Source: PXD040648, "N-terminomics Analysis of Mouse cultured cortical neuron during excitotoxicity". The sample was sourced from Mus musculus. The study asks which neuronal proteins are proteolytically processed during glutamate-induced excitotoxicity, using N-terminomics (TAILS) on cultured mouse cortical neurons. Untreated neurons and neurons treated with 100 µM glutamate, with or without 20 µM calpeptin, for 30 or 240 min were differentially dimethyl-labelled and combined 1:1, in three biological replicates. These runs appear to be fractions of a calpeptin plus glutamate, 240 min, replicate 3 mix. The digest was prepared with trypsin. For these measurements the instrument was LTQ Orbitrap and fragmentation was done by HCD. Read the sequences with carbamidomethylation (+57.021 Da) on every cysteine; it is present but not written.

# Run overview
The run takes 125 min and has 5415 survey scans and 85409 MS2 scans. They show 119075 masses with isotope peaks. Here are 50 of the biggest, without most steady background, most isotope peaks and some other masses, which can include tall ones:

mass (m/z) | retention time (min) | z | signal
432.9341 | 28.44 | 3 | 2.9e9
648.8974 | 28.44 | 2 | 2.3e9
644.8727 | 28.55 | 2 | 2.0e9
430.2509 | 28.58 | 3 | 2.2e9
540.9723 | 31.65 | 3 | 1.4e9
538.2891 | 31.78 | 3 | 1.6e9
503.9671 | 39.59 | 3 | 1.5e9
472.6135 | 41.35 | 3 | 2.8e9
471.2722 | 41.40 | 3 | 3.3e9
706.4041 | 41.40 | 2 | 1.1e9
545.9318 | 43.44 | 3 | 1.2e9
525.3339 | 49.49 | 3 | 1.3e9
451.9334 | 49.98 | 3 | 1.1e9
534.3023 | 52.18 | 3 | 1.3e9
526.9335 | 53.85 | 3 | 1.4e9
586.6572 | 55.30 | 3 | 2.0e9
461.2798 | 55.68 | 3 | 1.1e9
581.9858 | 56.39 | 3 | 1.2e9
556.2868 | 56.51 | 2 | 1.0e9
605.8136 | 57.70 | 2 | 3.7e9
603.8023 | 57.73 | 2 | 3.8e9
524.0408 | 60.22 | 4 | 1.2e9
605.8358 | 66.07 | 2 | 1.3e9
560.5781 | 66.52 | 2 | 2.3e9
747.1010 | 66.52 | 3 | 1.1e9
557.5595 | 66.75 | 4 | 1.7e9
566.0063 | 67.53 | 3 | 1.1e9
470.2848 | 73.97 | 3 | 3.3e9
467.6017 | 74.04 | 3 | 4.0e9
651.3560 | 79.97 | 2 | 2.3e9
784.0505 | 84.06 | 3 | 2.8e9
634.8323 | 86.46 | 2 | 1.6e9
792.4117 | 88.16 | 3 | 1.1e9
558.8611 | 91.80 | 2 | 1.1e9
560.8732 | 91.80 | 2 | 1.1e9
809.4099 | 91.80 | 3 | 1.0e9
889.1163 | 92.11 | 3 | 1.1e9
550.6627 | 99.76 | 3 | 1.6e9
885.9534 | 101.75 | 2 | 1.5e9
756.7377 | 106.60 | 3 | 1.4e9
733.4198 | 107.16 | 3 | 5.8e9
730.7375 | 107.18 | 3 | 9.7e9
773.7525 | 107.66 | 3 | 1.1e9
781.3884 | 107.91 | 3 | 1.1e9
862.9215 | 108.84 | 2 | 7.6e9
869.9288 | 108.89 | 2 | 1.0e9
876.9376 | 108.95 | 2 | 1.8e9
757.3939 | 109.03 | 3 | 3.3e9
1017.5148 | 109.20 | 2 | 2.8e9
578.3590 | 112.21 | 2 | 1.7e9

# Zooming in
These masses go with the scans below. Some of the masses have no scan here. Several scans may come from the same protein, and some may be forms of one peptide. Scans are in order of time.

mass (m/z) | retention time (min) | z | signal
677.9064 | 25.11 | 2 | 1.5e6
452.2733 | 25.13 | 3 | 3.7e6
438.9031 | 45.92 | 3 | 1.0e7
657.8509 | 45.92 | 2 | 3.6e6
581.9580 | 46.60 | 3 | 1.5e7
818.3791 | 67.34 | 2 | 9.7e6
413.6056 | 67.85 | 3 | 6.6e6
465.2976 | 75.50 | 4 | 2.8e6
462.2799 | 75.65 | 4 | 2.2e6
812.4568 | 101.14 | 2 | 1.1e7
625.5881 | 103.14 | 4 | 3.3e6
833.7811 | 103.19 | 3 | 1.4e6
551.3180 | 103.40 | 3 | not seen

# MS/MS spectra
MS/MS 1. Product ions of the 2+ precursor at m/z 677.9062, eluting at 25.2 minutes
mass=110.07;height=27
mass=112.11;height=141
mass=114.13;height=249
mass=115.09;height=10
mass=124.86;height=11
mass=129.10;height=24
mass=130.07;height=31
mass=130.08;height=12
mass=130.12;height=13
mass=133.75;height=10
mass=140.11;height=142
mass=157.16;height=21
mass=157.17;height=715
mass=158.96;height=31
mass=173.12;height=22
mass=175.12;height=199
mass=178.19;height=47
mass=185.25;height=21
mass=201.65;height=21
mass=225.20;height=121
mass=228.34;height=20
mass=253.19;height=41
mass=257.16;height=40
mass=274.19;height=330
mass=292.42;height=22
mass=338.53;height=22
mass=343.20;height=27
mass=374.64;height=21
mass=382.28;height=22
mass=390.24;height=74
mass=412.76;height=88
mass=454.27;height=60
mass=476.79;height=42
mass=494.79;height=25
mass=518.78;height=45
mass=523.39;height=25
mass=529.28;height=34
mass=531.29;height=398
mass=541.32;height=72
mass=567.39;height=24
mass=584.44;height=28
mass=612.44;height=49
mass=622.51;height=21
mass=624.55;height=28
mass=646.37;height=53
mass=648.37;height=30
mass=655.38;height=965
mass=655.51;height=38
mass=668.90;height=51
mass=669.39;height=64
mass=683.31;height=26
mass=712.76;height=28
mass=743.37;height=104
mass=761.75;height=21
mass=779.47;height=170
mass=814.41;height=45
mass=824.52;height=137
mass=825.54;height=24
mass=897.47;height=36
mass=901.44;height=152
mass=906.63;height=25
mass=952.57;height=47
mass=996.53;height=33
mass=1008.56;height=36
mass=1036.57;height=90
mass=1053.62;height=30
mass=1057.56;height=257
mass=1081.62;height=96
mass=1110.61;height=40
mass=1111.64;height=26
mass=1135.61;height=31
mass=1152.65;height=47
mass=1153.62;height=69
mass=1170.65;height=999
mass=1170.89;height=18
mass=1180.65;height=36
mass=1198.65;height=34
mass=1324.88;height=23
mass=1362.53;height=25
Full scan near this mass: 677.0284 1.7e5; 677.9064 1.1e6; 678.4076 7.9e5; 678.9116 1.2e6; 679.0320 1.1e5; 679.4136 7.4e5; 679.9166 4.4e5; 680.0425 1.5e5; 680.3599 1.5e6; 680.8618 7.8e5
Top candidate: (+28.03)-K(+28.03)LK(+28.03)SAPDQEVR, probability 0.90
Labelled peaks:
ion	m/z
a1	157.17
y1	175.12
y2-NH3	257.16
y2	274.19
b7^2	412.76
b8^2	476.79
b4-H2O	523.39
y9^2	529.28
y4	531.29
b9^2	541.32
b5	612.44
p-H2O^2	668.90
p-NH3^2	669.39
y6	743.37
y7	814.41
b7	824.52
y8	901.44
b8	952.57
y9	1057.56
b9	1081.62
y10-NH3	1153.62
y10	1170.65

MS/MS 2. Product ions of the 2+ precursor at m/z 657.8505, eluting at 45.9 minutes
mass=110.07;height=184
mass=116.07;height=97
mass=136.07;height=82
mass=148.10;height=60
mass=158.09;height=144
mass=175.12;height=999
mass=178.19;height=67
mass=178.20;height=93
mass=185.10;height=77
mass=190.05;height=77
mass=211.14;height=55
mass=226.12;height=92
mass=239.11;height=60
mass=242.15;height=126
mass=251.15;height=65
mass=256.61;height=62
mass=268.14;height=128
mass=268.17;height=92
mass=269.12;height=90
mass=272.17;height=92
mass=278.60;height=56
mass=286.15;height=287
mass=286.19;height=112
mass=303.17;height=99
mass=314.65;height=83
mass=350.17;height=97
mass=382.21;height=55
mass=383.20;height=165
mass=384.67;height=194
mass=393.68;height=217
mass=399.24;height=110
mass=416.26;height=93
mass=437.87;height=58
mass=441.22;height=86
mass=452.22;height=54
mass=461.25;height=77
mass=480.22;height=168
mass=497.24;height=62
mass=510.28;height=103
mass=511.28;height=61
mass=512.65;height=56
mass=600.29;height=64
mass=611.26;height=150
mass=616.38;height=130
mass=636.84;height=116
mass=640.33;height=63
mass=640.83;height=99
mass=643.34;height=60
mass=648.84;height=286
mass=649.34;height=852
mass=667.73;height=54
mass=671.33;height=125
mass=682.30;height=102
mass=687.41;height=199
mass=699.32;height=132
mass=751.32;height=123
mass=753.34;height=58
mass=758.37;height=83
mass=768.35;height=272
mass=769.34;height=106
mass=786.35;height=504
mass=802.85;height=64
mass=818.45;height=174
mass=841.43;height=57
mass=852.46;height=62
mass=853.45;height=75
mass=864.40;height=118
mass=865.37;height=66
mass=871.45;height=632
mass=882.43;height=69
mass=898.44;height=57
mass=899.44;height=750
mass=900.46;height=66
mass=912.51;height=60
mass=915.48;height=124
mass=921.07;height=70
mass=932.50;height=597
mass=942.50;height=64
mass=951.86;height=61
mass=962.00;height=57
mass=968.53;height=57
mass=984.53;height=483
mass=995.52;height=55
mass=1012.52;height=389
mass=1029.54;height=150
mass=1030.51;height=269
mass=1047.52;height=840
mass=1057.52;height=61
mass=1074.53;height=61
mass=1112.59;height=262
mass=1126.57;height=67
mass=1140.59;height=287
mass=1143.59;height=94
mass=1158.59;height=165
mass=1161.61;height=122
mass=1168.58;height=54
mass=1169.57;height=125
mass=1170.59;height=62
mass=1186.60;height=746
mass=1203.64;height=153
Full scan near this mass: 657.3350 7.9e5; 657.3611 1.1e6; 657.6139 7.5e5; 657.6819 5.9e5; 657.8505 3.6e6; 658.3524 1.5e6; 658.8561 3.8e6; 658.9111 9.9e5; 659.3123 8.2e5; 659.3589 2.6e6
Top candidate: PR(+14.02)DNMASLIQR, probability 0.85
Labelled peaks:
ion	m/z
y1-NH3	158.09
y1	175.12
int(IQ)	242.15
b2-NH3	251.15
b2	268.17
y2-NH3	286.15
y2	303.17
b5^2	314.65
b6^2	350.17
b3	383.20
b7-H2O^2	384.67
b7^2	393.68
y3-NH3	399.24
y3	416.26
b8-H2O^2	441.22
b4-NH3	480.22
b4	497.24
b5-NH3	611.26
y5	616.38
p-H2O^2	648.84
p-NH3^2	649.34
a6	671.33
b6-NH3	682.30
y6	687.41
b6	699.32
b7-H2O	768.35
b7	786.35
y7	818.45
a8	871.45
b8	899.44
y8-NH3	915.48
y8	932.50
a9	984.53
b9	1012.52
y9	1047.52
a10	1112.59
b10	1140.59

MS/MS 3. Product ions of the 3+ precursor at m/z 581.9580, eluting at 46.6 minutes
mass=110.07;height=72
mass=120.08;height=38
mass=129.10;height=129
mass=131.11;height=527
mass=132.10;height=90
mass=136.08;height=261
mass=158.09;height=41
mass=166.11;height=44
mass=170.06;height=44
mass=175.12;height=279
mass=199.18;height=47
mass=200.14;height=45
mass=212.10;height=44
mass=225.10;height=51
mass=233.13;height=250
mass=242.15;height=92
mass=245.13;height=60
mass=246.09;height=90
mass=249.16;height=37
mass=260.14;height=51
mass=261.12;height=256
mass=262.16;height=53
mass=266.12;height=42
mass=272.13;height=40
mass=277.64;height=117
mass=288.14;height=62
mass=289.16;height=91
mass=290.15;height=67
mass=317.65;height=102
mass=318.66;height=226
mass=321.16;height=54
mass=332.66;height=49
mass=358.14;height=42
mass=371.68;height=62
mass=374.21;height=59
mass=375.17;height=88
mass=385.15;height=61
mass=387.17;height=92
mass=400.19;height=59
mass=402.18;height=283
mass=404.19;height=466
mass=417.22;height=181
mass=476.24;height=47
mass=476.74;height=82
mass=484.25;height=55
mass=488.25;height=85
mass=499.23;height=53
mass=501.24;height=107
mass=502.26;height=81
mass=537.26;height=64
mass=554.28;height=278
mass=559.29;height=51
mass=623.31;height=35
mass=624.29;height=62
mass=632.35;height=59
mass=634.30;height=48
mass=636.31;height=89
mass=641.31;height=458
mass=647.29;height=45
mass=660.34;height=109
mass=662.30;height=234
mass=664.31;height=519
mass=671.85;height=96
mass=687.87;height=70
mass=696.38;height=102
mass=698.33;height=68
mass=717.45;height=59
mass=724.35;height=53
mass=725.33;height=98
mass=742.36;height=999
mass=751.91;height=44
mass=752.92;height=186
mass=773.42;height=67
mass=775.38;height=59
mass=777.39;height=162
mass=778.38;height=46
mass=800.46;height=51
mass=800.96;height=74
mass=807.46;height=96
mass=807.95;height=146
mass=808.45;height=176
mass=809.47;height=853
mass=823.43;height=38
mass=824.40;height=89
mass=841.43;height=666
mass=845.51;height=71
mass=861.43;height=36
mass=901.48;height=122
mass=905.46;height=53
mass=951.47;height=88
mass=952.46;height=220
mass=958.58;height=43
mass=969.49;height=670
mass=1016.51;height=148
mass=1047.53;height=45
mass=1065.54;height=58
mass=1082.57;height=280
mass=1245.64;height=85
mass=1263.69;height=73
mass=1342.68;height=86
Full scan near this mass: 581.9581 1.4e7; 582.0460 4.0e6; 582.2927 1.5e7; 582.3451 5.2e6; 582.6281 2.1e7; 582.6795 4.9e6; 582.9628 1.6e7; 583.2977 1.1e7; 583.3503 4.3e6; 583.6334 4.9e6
Top candidate: (+28.03)-QMNPYIQVTSHQNR, probability 0.90
Labelled peaks:
ion	m/z
imm(H)	110.07
a1	129.10
imm(Y)	136.08
y1-NH3	158.09
y1	175.12
int(NP)	212.10
int(SH)	225.10
int(PY-CO)	233.13
int(IQ)	242.15
int(MN)	246.09
a2	260.14
int(PY)	261.12
int(HQ)	266.12
y2-NH3	272.13
y4^2	277.64
b2	288.14
y2	289.16
y5^2	321.16
y6^2	371.68
int(PYI)	374.21
int(NPY)	375.17
b3-NH3	385.15
y3-NH3	400.19
b3	402.18
y3	417.22
y8-H2O^2	476.24
y8-NH3^2	476.74
int(NPYI)	488.25
b4	499.23
int(PYIQ)	502.26
y4-NH3	537.26
y4	554.28
y5-NH3	624.29
a5	634.30
y5	641.31
b5	662.30
y11^2	671.85
y6-H2O	724.35
y6-NH3	725.33
y6	742.36
b6	775.38
y7-NH3	824.40
y7	841.43
y8-H2O	951.47
y8-NH3	952.46
y8	969.49
y9-NH3	1065.54
y9	1082.57
y10	1245.64
y11	1342.68

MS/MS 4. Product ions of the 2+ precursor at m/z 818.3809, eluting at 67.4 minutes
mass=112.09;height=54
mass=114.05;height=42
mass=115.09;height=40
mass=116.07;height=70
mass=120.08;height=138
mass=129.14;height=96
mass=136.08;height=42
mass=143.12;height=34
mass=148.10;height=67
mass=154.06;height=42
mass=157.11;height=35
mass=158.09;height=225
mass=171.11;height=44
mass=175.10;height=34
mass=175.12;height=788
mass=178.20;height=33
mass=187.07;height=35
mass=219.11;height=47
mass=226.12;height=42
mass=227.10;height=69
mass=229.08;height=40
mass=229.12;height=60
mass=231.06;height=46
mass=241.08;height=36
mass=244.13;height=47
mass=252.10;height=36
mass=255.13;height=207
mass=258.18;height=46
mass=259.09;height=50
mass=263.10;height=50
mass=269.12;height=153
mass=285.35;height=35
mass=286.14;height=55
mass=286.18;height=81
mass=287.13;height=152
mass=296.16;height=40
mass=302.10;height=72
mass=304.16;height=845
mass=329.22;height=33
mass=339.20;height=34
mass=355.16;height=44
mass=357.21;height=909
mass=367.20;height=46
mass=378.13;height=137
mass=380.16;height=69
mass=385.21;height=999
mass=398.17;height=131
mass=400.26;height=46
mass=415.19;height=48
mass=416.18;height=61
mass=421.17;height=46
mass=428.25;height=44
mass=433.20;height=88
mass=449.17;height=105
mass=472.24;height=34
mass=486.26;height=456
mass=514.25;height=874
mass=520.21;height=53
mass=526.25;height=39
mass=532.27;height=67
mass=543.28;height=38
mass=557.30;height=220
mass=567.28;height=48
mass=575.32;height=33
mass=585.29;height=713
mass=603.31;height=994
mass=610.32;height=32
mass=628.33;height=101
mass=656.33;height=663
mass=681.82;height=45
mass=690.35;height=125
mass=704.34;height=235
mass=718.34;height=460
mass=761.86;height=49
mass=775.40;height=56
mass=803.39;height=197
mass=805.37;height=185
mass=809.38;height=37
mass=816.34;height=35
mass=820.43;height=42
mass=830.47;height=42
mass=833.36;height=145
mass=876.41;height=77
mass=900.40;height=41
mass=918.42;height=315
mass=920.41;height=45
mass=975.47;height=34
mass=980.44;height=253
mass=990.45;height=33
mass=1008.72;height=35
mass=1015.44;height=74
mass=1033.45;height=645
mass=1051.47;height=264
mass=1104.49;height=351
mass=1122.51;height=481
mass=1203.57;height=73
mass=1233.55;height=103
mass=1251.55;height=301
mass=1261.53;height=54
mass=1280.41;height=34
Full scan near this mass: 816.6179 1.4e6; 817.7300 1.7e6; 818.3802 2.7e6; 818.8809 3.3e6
Top candidate: ADK(+70.04)EAAFDDAVEER, probability 0.35
Labelled peaks:
ion	m/z
imm(R-NH3)	112.09
imm(F)	120.08
int(AV-CO)	143.12
y1-H2O	157.11
y1-NH3	158.09
int(AV)	171.11
y1	175.12
b2	187.07
int(AF)	219.11
int(VE)	229.12
int(DD)	231.06
int(EE-H2O)	241.08
int(EE)	259.09
int(FD)	263.10
y2-NH3	287.13
int(DDA)	302.10
y2	304.16
a3	357.21
b3-H2O	367.20
int(FDD)	378.13
b3	385.21
y3-H2O	415.19
y3-NH3	416.18
y3	433.20
int(AFDD)	449.17
a4	486.26
b4	514.25
y4	532.27
a5	557.30
b5-H2O	567.28
b5	585.29
y5	603.31
a6	628.33
b6	656.33
y6	718.34
a7	775.40
b7	803.39
p-H2O^2	809.38
y7-NH3	816.34
y7	833.36
b8-H2O	900.40
b8	918.42
y8	980.44
b9-H2O	1015.44
b9	1033.45
y9	1051.47
b10	1104.49
y10	1122.51
y11-H2O	1233.55
y11	1251.55

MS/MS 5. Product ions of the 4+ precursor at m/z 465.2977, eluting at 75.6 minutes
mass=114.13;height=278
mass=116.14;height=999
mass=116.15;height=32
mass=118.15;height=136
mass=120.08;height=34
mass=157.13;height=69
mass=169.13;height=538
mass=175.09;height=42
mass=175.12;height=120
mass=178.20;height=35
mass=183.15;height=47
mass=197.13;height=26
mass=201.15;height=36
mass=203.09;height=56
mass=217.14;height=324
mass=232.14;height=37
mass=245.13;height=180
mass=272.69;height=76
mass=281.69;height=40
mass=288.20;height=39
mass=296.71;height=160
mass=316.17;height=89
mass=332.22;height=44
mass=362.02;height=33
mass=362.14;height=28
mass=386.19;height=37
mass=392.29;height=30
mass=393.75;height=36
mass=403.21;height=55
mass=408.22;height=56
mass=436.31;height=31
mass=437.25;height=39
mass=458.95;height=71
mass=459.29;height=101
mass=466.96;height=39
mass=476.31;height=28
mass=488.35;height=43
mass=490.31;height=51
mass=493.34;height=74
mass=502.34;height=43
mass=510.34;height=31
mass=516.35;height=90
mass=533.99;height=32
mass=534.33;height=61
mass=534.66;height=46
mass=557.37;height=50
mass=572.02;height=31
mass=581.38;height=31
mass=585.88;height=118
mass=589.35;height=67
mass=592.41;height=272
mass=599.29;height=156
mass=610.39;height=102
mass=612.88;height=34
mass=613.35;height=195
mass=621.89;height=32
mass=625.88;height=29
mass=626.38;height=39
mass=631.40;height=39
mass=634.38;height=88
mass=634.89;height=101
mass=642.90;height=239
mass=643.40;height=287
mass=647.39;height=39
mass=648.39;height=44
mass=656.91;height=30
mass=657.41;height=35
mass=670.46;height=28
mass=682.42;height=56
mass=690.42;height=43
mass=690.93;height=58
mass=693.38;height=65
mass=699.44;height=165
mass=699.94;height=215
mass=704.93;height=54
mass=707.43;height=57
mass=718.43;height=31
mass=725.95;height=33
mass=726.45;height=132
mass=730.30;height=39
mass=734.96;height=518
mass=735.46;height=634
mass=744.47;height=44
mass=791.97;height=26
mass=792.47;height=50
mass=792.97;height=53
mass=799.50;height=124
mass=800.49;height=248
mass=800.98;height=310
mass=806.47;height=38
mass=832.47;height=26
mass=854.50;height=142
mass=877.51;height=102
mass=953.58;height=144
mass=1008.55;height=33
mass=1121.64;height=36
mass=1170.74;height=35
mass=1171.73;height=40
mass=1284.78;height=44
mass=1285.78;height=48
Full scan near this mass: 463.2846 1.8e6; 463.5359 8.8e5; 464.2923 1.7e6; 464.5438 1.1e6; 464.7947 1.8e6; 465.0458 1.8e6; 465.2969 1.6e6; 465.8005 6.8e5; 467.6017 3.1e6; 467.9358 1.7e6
Top candidate: (+32.06)-ILMAINGK(+32.06)VFDVTK(+32.06)GR, probability 0.90
Labelled peaks:
ion	m/z
a1	118.15
imm(F)	120.08
y1	175.12
y2	232.14
y5^2	296.71
int(LMA)	316.17
int(NGK(+32.06))	332.22
y3	392.29
y4-NH3	476.31
y13^3	490.31
y4	493.34
y14^3	533.99
y9^2	557.37
y10^2	585.88
y5	592.41
y11-NH3^2	634.38
y11-NH3^2 isotope	634.89
y11^2	642.90
y11^2 isotope	643.40
y12-H2O^2	690.42
y12-NH3^2	690.93
y12^2	699.44
y12^2 isotope	699.94
y6	707.43
y13-H2O^2	725.95
y13-NH3^2	726.45
y13^2	734.96
y13^2 isotope	735.46
y14-NH3^2	791.97
y14^2	800.49
y7	854.50
y8	953.58
y10	1170.74
y11	1284.78
y11 isotope	1285.78

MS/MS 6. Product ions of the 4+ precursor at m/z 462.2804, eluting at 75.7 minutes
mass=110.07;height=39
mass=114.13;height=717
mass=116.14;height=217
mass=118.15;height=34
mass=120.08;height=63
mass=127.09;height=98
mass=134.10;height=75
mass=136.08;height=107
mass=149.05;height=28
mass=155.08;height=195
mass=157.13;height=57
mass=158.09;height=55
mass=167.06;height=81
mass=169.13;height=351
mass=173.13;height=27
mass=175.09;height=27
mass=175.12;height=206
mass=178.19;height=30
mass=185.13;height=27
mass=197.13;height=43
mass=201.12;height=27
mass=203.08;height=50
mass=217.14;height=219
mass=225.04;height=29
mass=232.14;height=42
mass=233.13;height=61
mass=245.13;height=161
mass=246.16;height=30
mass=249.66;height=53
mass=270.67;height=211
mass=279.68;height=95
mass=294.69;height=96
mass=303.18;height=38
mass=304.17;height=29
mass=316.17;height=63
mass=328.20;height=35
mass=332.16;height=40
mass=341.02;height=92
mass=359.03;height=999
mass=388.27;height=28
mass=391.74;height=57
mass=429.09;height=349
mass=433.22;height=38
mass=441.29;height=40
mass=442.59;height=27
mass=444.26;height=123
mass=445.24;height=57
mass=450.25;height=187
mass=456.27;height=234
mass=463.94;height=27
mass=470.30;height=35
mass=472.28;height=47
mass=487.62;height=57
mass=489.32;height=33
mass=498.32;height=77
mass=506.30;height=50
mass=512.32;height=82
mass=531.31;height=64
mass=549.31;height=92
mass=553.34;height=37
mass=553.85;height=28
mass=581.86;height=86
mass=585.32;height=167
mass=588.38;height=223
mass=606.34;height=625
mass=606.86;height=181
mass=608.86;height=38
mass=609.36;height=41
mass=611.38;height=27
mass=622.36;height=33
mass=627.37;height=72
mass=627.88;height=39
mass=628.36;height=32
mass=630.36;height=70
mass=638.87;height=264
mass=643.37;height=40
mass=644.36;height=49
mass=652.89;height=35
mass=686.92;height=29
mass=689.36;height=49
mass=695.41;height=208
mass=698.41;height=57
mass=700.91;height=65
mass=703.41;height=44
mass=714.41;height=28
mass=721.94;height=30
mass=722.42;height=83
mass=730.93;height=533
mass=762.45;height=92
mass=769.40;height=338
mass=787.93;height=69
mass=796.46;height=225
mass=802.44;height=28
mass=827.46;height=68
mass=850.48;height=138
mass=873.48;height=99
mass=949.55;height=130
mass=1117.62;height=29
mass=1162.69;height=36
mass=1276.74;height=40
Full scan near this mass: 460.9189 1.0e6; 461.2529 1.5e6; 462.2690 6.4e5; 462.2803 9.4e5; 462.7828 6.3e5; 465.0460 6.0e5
Top candidate: (+28.03)-ILMAINGK(+28.03)VFDVTK(+28.03)GR, probability 0.90
Labelled peaks:
ion	m/z
a1	114.13
imm(F)	120.08
y1-NH3	158.09
y1	175.12
y2	232.14
y5^2	294.69
int(LMA)	316.17
int(NGK(+28.03))	328.20
y3	388.27
int(INGK(+28.03))	441.29
y12^3	463.94
y4-NH3	472.28
y13^3	487.62
y4	489.32
y14^3	531.31
y9^2	553.34
y10^2	581.86
y5	588.38
y11-NH3^2	630.36
y11^2	638.87
y12^2	695.41
y6	703.41
y13-H2O^2	721.94
y13-NH3^2	722.42
y13^2	730.93
y14-NH3^2	787.93
y14^2	796.46
y7	850.48
y8	949.55
y10	1162.69
y11	1276.74

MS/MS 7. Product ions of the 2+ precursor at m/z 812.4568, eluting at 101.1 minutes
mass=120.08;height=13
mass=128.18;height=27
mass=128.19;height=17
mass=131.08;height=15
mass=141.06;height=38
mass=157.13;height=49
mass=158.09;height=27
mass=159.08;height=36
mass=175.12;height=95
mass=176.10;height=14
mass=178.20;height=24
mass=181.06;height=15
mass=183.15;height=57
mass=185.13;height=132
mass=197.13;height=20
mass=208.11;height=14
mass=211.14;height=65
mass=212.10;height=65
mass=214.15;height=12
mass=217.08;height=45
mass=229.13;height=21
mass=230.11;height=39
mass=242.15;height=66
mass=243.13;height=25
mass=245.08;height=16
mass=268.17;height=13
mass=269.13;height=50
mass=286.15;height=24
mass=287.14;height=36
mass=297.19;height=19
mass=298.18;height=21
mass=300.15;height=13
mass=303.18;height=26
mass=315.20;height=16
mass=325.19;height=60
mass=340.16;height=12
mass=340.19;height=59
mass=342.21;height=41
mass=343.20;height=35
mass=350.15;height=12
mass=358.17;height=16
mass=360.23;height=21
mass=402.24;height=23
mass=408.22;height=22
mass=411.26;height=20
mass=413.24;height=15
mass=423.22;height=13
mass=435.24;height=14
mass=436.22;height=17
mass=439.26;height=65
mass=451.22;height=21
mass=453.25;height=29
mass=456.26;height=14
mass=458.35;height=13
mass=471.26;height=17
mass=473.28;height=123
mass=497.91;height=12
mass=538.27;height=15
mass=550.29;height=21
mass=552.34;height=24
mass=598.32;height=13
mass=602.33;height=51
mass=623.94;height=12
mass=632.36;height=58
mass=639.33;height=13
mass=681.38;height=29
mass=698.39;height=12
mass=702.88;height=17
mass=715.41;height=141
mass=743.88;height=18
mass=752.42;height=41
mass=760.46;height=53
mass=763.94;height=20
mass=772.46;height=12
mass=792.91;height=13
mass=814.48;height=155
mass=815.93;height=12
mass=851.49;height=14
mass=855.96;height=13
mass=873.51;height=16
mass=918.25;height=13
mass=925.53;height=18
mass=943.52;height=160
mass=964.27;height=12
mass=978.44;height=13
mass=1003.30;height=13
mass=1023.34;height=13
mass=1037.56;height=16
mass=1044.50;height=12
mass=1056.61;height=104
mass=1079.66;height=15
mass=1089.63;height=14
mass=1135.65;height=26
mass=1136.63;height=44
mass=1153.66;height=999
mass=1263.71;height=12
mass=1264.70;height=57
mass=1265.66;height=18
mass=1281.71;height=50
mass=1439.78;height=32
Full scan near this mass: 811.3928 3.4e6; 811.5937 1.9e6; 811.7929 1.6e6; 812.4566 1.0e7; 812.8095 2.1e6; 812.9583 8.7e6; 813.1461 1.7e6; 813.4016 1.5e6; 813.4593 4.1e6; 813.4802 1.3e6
Top candidate: LAGTQPLEVLEAVQR, probability 0.99
Labelled peaks:
ion	m/z
int(GT-CO)	131.08
int(GT-H2O)	141.06
a2	157.13
y1-NH3	158.09
int(GT)	159.08
y1	175.12
int(PL-CO)	183.15
b2	185.13
int(PL)	211.14
int(TQ-H2O)	212.10
a3	214.15
int(TQ)	230.11
b3	242.15
int(LE)	243.13
int(GTQ-H2O)	269.13
y2-NH3	286.15
int(GTQ)	287.14
int(EAV)	300.15
y2	303.18
a4	315.20
b4-H2O	325.19
int(PLE)	340.19
b4	343.20
int(AGTQ)	358.17
y3	402.24
int(VLEA)	413.24
b5-H2O	453.25
y4-NH3	456.26
b5	471.26
y4	473.28
b6-H2O	550.29
int(PLEVL)	552.34
y5	602.33
y11-H2O^2	632.36
int(PLEVLE)	681.38
y6-NH3	698.39
y6	715.41
y7	814.48
y8	943.52
y9	1056.61
y10-H2O	1135.65
y10-NH3	1136.63
y10	1153.66
y11-H2O	1263.71
y11-NH3	1264.70
y11	1281.71
y13	1439.78

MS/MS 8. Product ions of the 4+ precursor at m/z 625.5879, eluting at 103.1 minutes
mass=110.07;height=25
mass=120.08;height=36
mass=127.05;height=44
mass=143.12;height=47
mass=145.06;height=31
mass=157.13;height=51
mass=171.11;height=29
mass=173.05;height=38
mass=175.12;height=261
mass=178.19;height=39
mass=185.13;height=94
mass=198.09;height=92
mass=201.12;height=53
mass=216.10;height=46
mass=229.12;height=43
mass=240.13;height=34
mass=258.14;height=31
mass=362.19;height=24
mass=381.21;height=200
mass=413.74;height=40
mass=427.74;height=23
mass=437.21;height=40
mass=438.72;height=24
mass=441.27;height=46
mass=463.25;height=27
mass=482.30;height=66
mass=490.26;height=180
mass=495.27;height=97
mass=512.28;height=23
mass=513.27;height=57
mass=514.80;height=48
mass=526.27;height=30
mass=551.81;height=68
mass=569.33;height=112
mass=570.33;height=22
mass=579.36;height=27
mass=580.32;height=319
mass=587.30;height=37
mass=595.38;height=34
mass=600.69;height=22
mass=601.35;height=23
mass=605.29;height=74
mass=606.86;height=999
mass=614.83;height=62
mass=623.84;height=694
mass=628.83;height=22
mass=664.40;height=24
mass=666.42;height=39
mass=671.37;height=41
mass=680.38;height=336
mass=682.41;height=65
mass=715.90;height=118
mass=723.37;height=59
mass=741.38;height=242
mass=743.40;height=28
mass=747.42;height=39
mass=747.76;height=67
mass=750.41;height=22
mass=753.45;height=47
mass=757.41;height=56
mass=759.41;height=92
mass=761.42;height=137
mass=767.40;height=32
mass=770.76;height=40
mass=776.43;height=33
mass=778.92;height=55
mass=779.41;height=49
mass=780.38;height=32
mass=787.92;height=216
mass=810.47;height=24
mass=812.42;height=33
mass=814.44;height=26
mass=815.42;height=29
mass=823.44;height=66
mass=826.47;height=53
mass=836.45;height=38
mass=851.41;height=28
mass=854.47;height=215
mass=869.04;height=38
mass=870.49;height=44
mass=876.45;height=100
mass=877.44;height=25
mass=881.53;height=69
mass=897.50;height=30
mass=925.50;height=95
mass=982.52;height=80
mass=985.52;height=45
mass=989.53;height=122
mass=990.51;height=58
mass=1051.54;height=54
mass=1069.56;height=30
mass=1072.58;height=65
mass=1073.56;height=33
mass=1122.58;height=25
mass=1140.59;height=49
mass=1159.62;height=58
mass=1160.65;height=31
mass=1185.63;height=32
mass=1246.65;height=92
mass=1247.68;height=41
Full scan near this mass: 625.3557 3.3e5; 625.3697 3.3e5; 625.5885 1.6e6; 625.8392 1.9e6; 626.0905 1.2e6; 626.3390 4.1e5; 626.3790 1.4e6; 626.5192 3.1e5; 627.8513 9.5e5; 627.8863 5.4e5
Top candidate: GDSPK(+28.03)IDLAGSALSGILDK(+28.03)DLSDR, probability 0.85
Labelled peaks:
ion	m/z
int(GI-CO)	143.12
a2	145.06
int(LA-CO)	157.13
int(GI)	171.11
b2	173.05
y1	175.12
int(LA)	185.13
int(AGS-H2O)	198.09
int(LS)	201.12
int(AGS)	216.10
int(ID)	229.12
int(LSG-H2O)	240.13
int(LSG)	258.14
b7-H2O^2	362.19
y6^2	381.21
b8^2	427.74
y7^2	438.72
b9^2	463.25
int(PK(+28.03)ID)	482.30
y4	490.26
y8^2	495.27
b5	513.27
b11-H2O^2	526.27
y9^2	551.81
y10^2	580.32
y5	605.29
y11-H2O^2	614.83
y11^2	623.84
int(PK(+28.03)IDLA)	666.42
y12-H2O^2	671.37
y12^2	680.38
y13^2	715.90
b7-H2O	723.37
b7	741.38
y21^3	747.42
y21^3 isotope	747.76
y14-H2O^2	750.41
y14^2	759.41
y6	761.42
y22^3	776.43
y15-H2O^2	778.92
y15-NH3^2	779.41
y15^2	787.92
y16-H2O^2	814.44
y16^2	823.44
a8	826.47
b8-H2O	836.45
b8	854.47
y7	876.45
a9	897.50
b9	925.50
b10	982.52
y19-NH3^2	985.52
y8	989.53
b11-H2O	1051.54
b11	1069.56
b12-H2O	1122.58
b12	1140.59
y10	1159.62

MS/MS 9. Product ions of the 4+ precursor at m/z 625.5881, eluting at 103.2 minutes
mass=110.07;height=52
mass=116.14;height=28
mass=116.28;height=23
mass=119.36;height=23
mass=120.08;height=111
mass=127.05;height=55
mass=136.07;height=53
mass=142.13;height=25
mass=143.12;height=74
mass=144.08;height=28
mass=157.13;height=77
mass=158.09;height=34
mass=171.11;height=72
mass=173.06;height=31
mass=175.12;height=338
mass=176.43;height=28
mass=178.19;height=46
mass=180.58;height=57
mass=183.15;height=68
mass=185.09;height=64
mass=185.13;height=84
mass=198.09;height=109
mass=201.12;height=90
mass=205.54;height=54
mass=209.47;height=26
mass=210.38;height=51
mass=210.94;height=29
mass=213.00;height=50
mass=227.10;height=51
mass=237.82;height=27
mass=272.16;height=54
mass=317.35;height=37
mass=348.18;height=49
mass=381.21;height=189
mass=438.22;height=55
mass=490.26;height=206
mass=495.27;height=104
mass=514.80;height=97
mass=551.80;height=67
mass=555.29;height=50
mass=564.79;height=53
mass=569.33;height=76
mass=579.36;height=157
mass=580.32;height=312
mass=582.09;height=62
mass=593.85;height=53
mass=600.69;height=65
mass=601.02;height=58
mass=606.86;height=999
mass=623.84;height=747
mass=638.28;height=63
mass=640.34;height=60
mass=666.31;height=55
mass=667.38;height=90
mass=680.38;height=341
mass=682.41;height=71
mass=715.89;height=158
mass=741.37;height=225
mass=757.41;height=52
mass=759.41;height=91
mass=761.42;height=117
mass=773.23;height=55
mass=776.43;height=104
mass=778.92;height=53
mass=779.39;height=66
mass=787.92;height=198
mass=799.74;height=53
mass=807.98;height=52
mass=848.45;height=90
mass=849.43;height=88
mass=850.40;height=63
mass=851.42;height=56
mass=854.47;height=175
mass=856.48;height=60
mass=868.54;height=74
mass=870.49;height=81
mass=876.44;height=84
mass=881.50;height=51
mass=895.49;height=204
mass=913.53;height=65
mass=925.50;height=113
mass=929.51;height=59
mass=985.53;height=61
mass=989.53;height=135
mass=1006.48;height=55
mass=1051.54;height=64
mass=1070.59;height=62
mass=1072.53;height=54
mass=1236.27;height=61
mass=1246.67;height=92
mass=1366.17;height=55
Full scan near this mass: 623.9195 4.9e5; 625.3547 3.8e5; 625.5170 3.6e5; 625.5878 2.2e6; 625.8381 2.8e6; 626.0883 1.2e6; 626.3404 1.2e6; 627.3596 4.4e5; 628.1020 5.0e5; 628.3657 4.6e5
The same precursor as scan 8 and at about the same time. Recurring here: that scan's y8^2, y10^2, y11^2, y12^2, y13^2, y14^2, y15^2 and y22^3.
Top candidate: GDSPK(+28.03)IDLAGSALSGILDK(+28.03)DLSDR, probability 0.80
Labelled peaks:
ion	m/z
int(GI-CO)	143.12
int(LA-CO)	157.13
y1-NH3	158.09
int(GI)	171.11
b2	173.06
y1	175.12
y3-NH3^2	180.58
int(SP)	185.09
int(LA)	185.13
int(LS)	201.12
int(DK(+28.03))	272.16
y6^2	381.21
y4	490.26
y8^2	495.27
y10^2	580.32
y11^2	623.84
y12^2	680.38
y13^2	715.89
b7	741.37
y14^2	759.41
y6	761.42
y22^3	776.43
y15-H2O^2	778.92
y15^2	787.92
b8	854.47
y7	876.44
b9	925.50
y19-NH3^2	985.53
y8	989.53
b11-H2O	1051.54
y11	1246.67

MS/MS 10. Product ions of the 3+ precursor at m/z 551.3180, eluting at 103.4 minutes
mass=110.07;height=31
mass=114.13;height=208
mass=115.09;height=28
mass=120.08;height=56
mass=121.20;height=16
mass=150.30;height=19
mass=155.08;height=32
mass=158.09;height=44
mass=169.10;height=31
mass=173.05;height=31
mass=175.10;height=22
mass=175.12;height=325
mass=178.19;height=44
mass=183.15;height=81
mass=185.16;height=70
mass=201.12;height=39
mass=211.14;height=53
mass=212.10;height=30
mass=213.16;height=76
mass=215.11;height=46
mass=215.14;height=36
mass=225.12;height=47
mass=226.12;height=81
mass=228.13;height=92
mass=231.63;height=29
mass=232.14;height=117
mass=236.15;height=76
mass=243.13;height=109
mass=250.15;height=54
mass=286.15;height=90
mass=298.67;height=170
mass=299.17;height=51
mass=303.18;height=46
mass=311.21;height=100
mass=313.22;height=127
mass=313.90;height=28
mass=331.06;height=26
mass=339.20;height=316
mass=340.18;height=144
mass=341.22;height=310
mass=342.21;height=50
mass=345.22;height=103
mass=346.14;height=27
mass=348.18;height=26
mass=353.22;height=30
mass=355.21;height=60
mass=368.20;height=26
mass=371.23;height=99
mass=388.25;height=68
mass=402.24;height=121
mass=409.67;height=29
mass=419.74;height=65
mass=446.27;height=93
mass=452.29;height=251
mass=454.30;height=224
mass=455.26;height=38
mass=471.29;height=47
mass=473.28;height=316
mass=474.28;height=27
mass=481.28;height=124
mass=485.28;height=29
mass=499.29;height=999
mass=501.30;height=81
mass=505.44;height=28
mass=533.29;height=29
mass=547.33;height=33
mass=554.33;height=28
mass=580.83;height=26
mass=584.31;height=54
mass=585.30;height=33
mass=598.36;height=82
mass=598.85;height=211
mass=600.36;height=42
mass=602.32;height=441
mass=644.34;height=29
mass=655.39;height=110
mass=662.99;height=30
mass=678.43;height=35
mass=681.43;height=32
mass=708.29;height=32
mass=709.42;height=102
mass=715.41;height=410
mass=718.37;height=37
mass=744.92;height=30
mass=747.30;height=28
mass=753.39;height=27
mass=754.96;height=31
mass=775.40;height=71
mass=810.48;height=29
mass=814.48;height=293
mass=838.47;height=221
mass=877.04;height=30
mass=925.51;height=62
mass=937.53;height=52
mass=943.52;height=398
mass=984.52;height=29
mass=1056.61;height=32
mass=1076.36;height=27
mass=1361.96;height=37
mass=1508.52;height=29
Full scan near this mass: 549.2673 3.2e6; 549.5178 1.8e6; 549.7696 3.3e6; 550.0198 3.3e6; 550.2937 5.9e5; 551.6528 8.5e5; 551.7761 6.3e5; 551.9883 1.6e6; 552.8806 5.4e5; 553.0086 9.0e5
Against scan 7, this peptide measures about 28.03 Da heavier. Recurring here: scan 7's y2, y3, y4, y5, y6, y7, y8 and y9. Moved by the same mass: scan 7's b2 to 213.16, b4 to 371.23, b5 to 499.29.
Top candidate: (+28.03)-LAGTQPLEVLEAVQR, probability 0.90
Labelled peaks:
ion	m/z
a1	114.13
y1-NH3	158.09
y1	175.12
int(PL-CO)	183.15
a2	185.16
int(PL)	211.14
b2	213.16
int(LE-CO)	215.14
int(LE-H2O)	225.12
int(QP)	226.12
int(LE)	243.13
y2-NH3	286.15
int(AVQ)	299.17
y2	303.18
int(QPL)	339.20
int(PLE)	340.18
b4-H2O	353.22
b4	371.23
y3	402.24
a5	471.29
y4	473.28
b5-H2O	481.28
b5	499.29
y5-H2O	584.31
y5-NH3	585.30
y5	602.32
a7	681.43
b7	709.42
y6	715.41
a8	810.48
y7	814.48
b8	838.47
y8-H2O	925.51
b9	937.53
y8	943.52
y9	1056.61

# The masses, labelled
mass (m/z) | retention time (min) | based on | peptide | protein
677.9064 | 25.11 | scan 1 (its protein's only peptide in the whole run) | (+28.03)-K(+28.03)LK(+28.03)SAPDQEVR | Arl3 (rests on one peptide)
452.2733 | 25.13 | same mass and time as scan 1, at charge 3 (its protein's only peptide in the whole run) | (+28.03)-K(+28.03)LK(+28.03)SAPDQEVR | Arl3 (rests on one peptide)
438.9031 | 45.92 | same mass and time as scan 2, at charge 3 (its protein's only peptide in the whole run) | PR(+14.02)DNMASLIQR | Ado (rests on one peptide)
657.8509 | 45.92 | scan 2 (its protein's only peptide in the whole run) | PR(+14.02)DNMASLIQR | Ado (rests on one peptide)
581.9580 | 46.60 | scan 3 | (+28.03)-QMNPYIQVTSHQNR | Uba1
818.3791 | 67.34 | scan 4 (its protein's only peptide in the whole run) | ADK(+70.04)EAAFDDAVEER (only a guess) | Rbbp4, if the peptide is right (rests on one peptide)
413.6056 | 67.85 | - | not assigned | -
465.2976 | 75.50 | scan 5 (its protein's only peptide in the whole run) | (+32.06)-ILMAINGK(+32.06)VFDVTK(+32.06)GR | Pgrmc1 (rests on one peptide)
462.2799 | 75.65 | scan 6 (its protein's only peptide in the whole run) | (+28.03)-ILMAINGK(+28.03)VFDVTK(+28.03)GR | Pgrmc1 (rests on one peptide)
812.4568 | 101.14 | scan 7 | LAGTQPLEVLEAVQR | Uba1
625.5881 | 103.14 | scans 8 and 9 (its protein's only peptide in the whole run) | GDSPK(+28.03)IDLAGSALSGILDK(+28.03)DLSDR | Sh3kbp1 (rests on one peptide)
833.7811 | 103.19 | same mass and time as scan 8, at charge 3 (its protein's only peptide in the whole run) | GDSPK(+28.03)IDLAGSALSGILDK(+28.03)DLSDR | Sh3kbp1 (rests on one peptide)
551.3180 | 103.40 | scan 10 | (+28.03)-LAGTQPLEVLEAVQR | Uba1

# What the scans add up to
- Scans 3, 7 and 10: 2 peptides of Ubiquitin-like modifier-activating enzyme 1 (Uba1, Q02053). These scans cover residues 538-551 and 679-693 of its 1058 residues.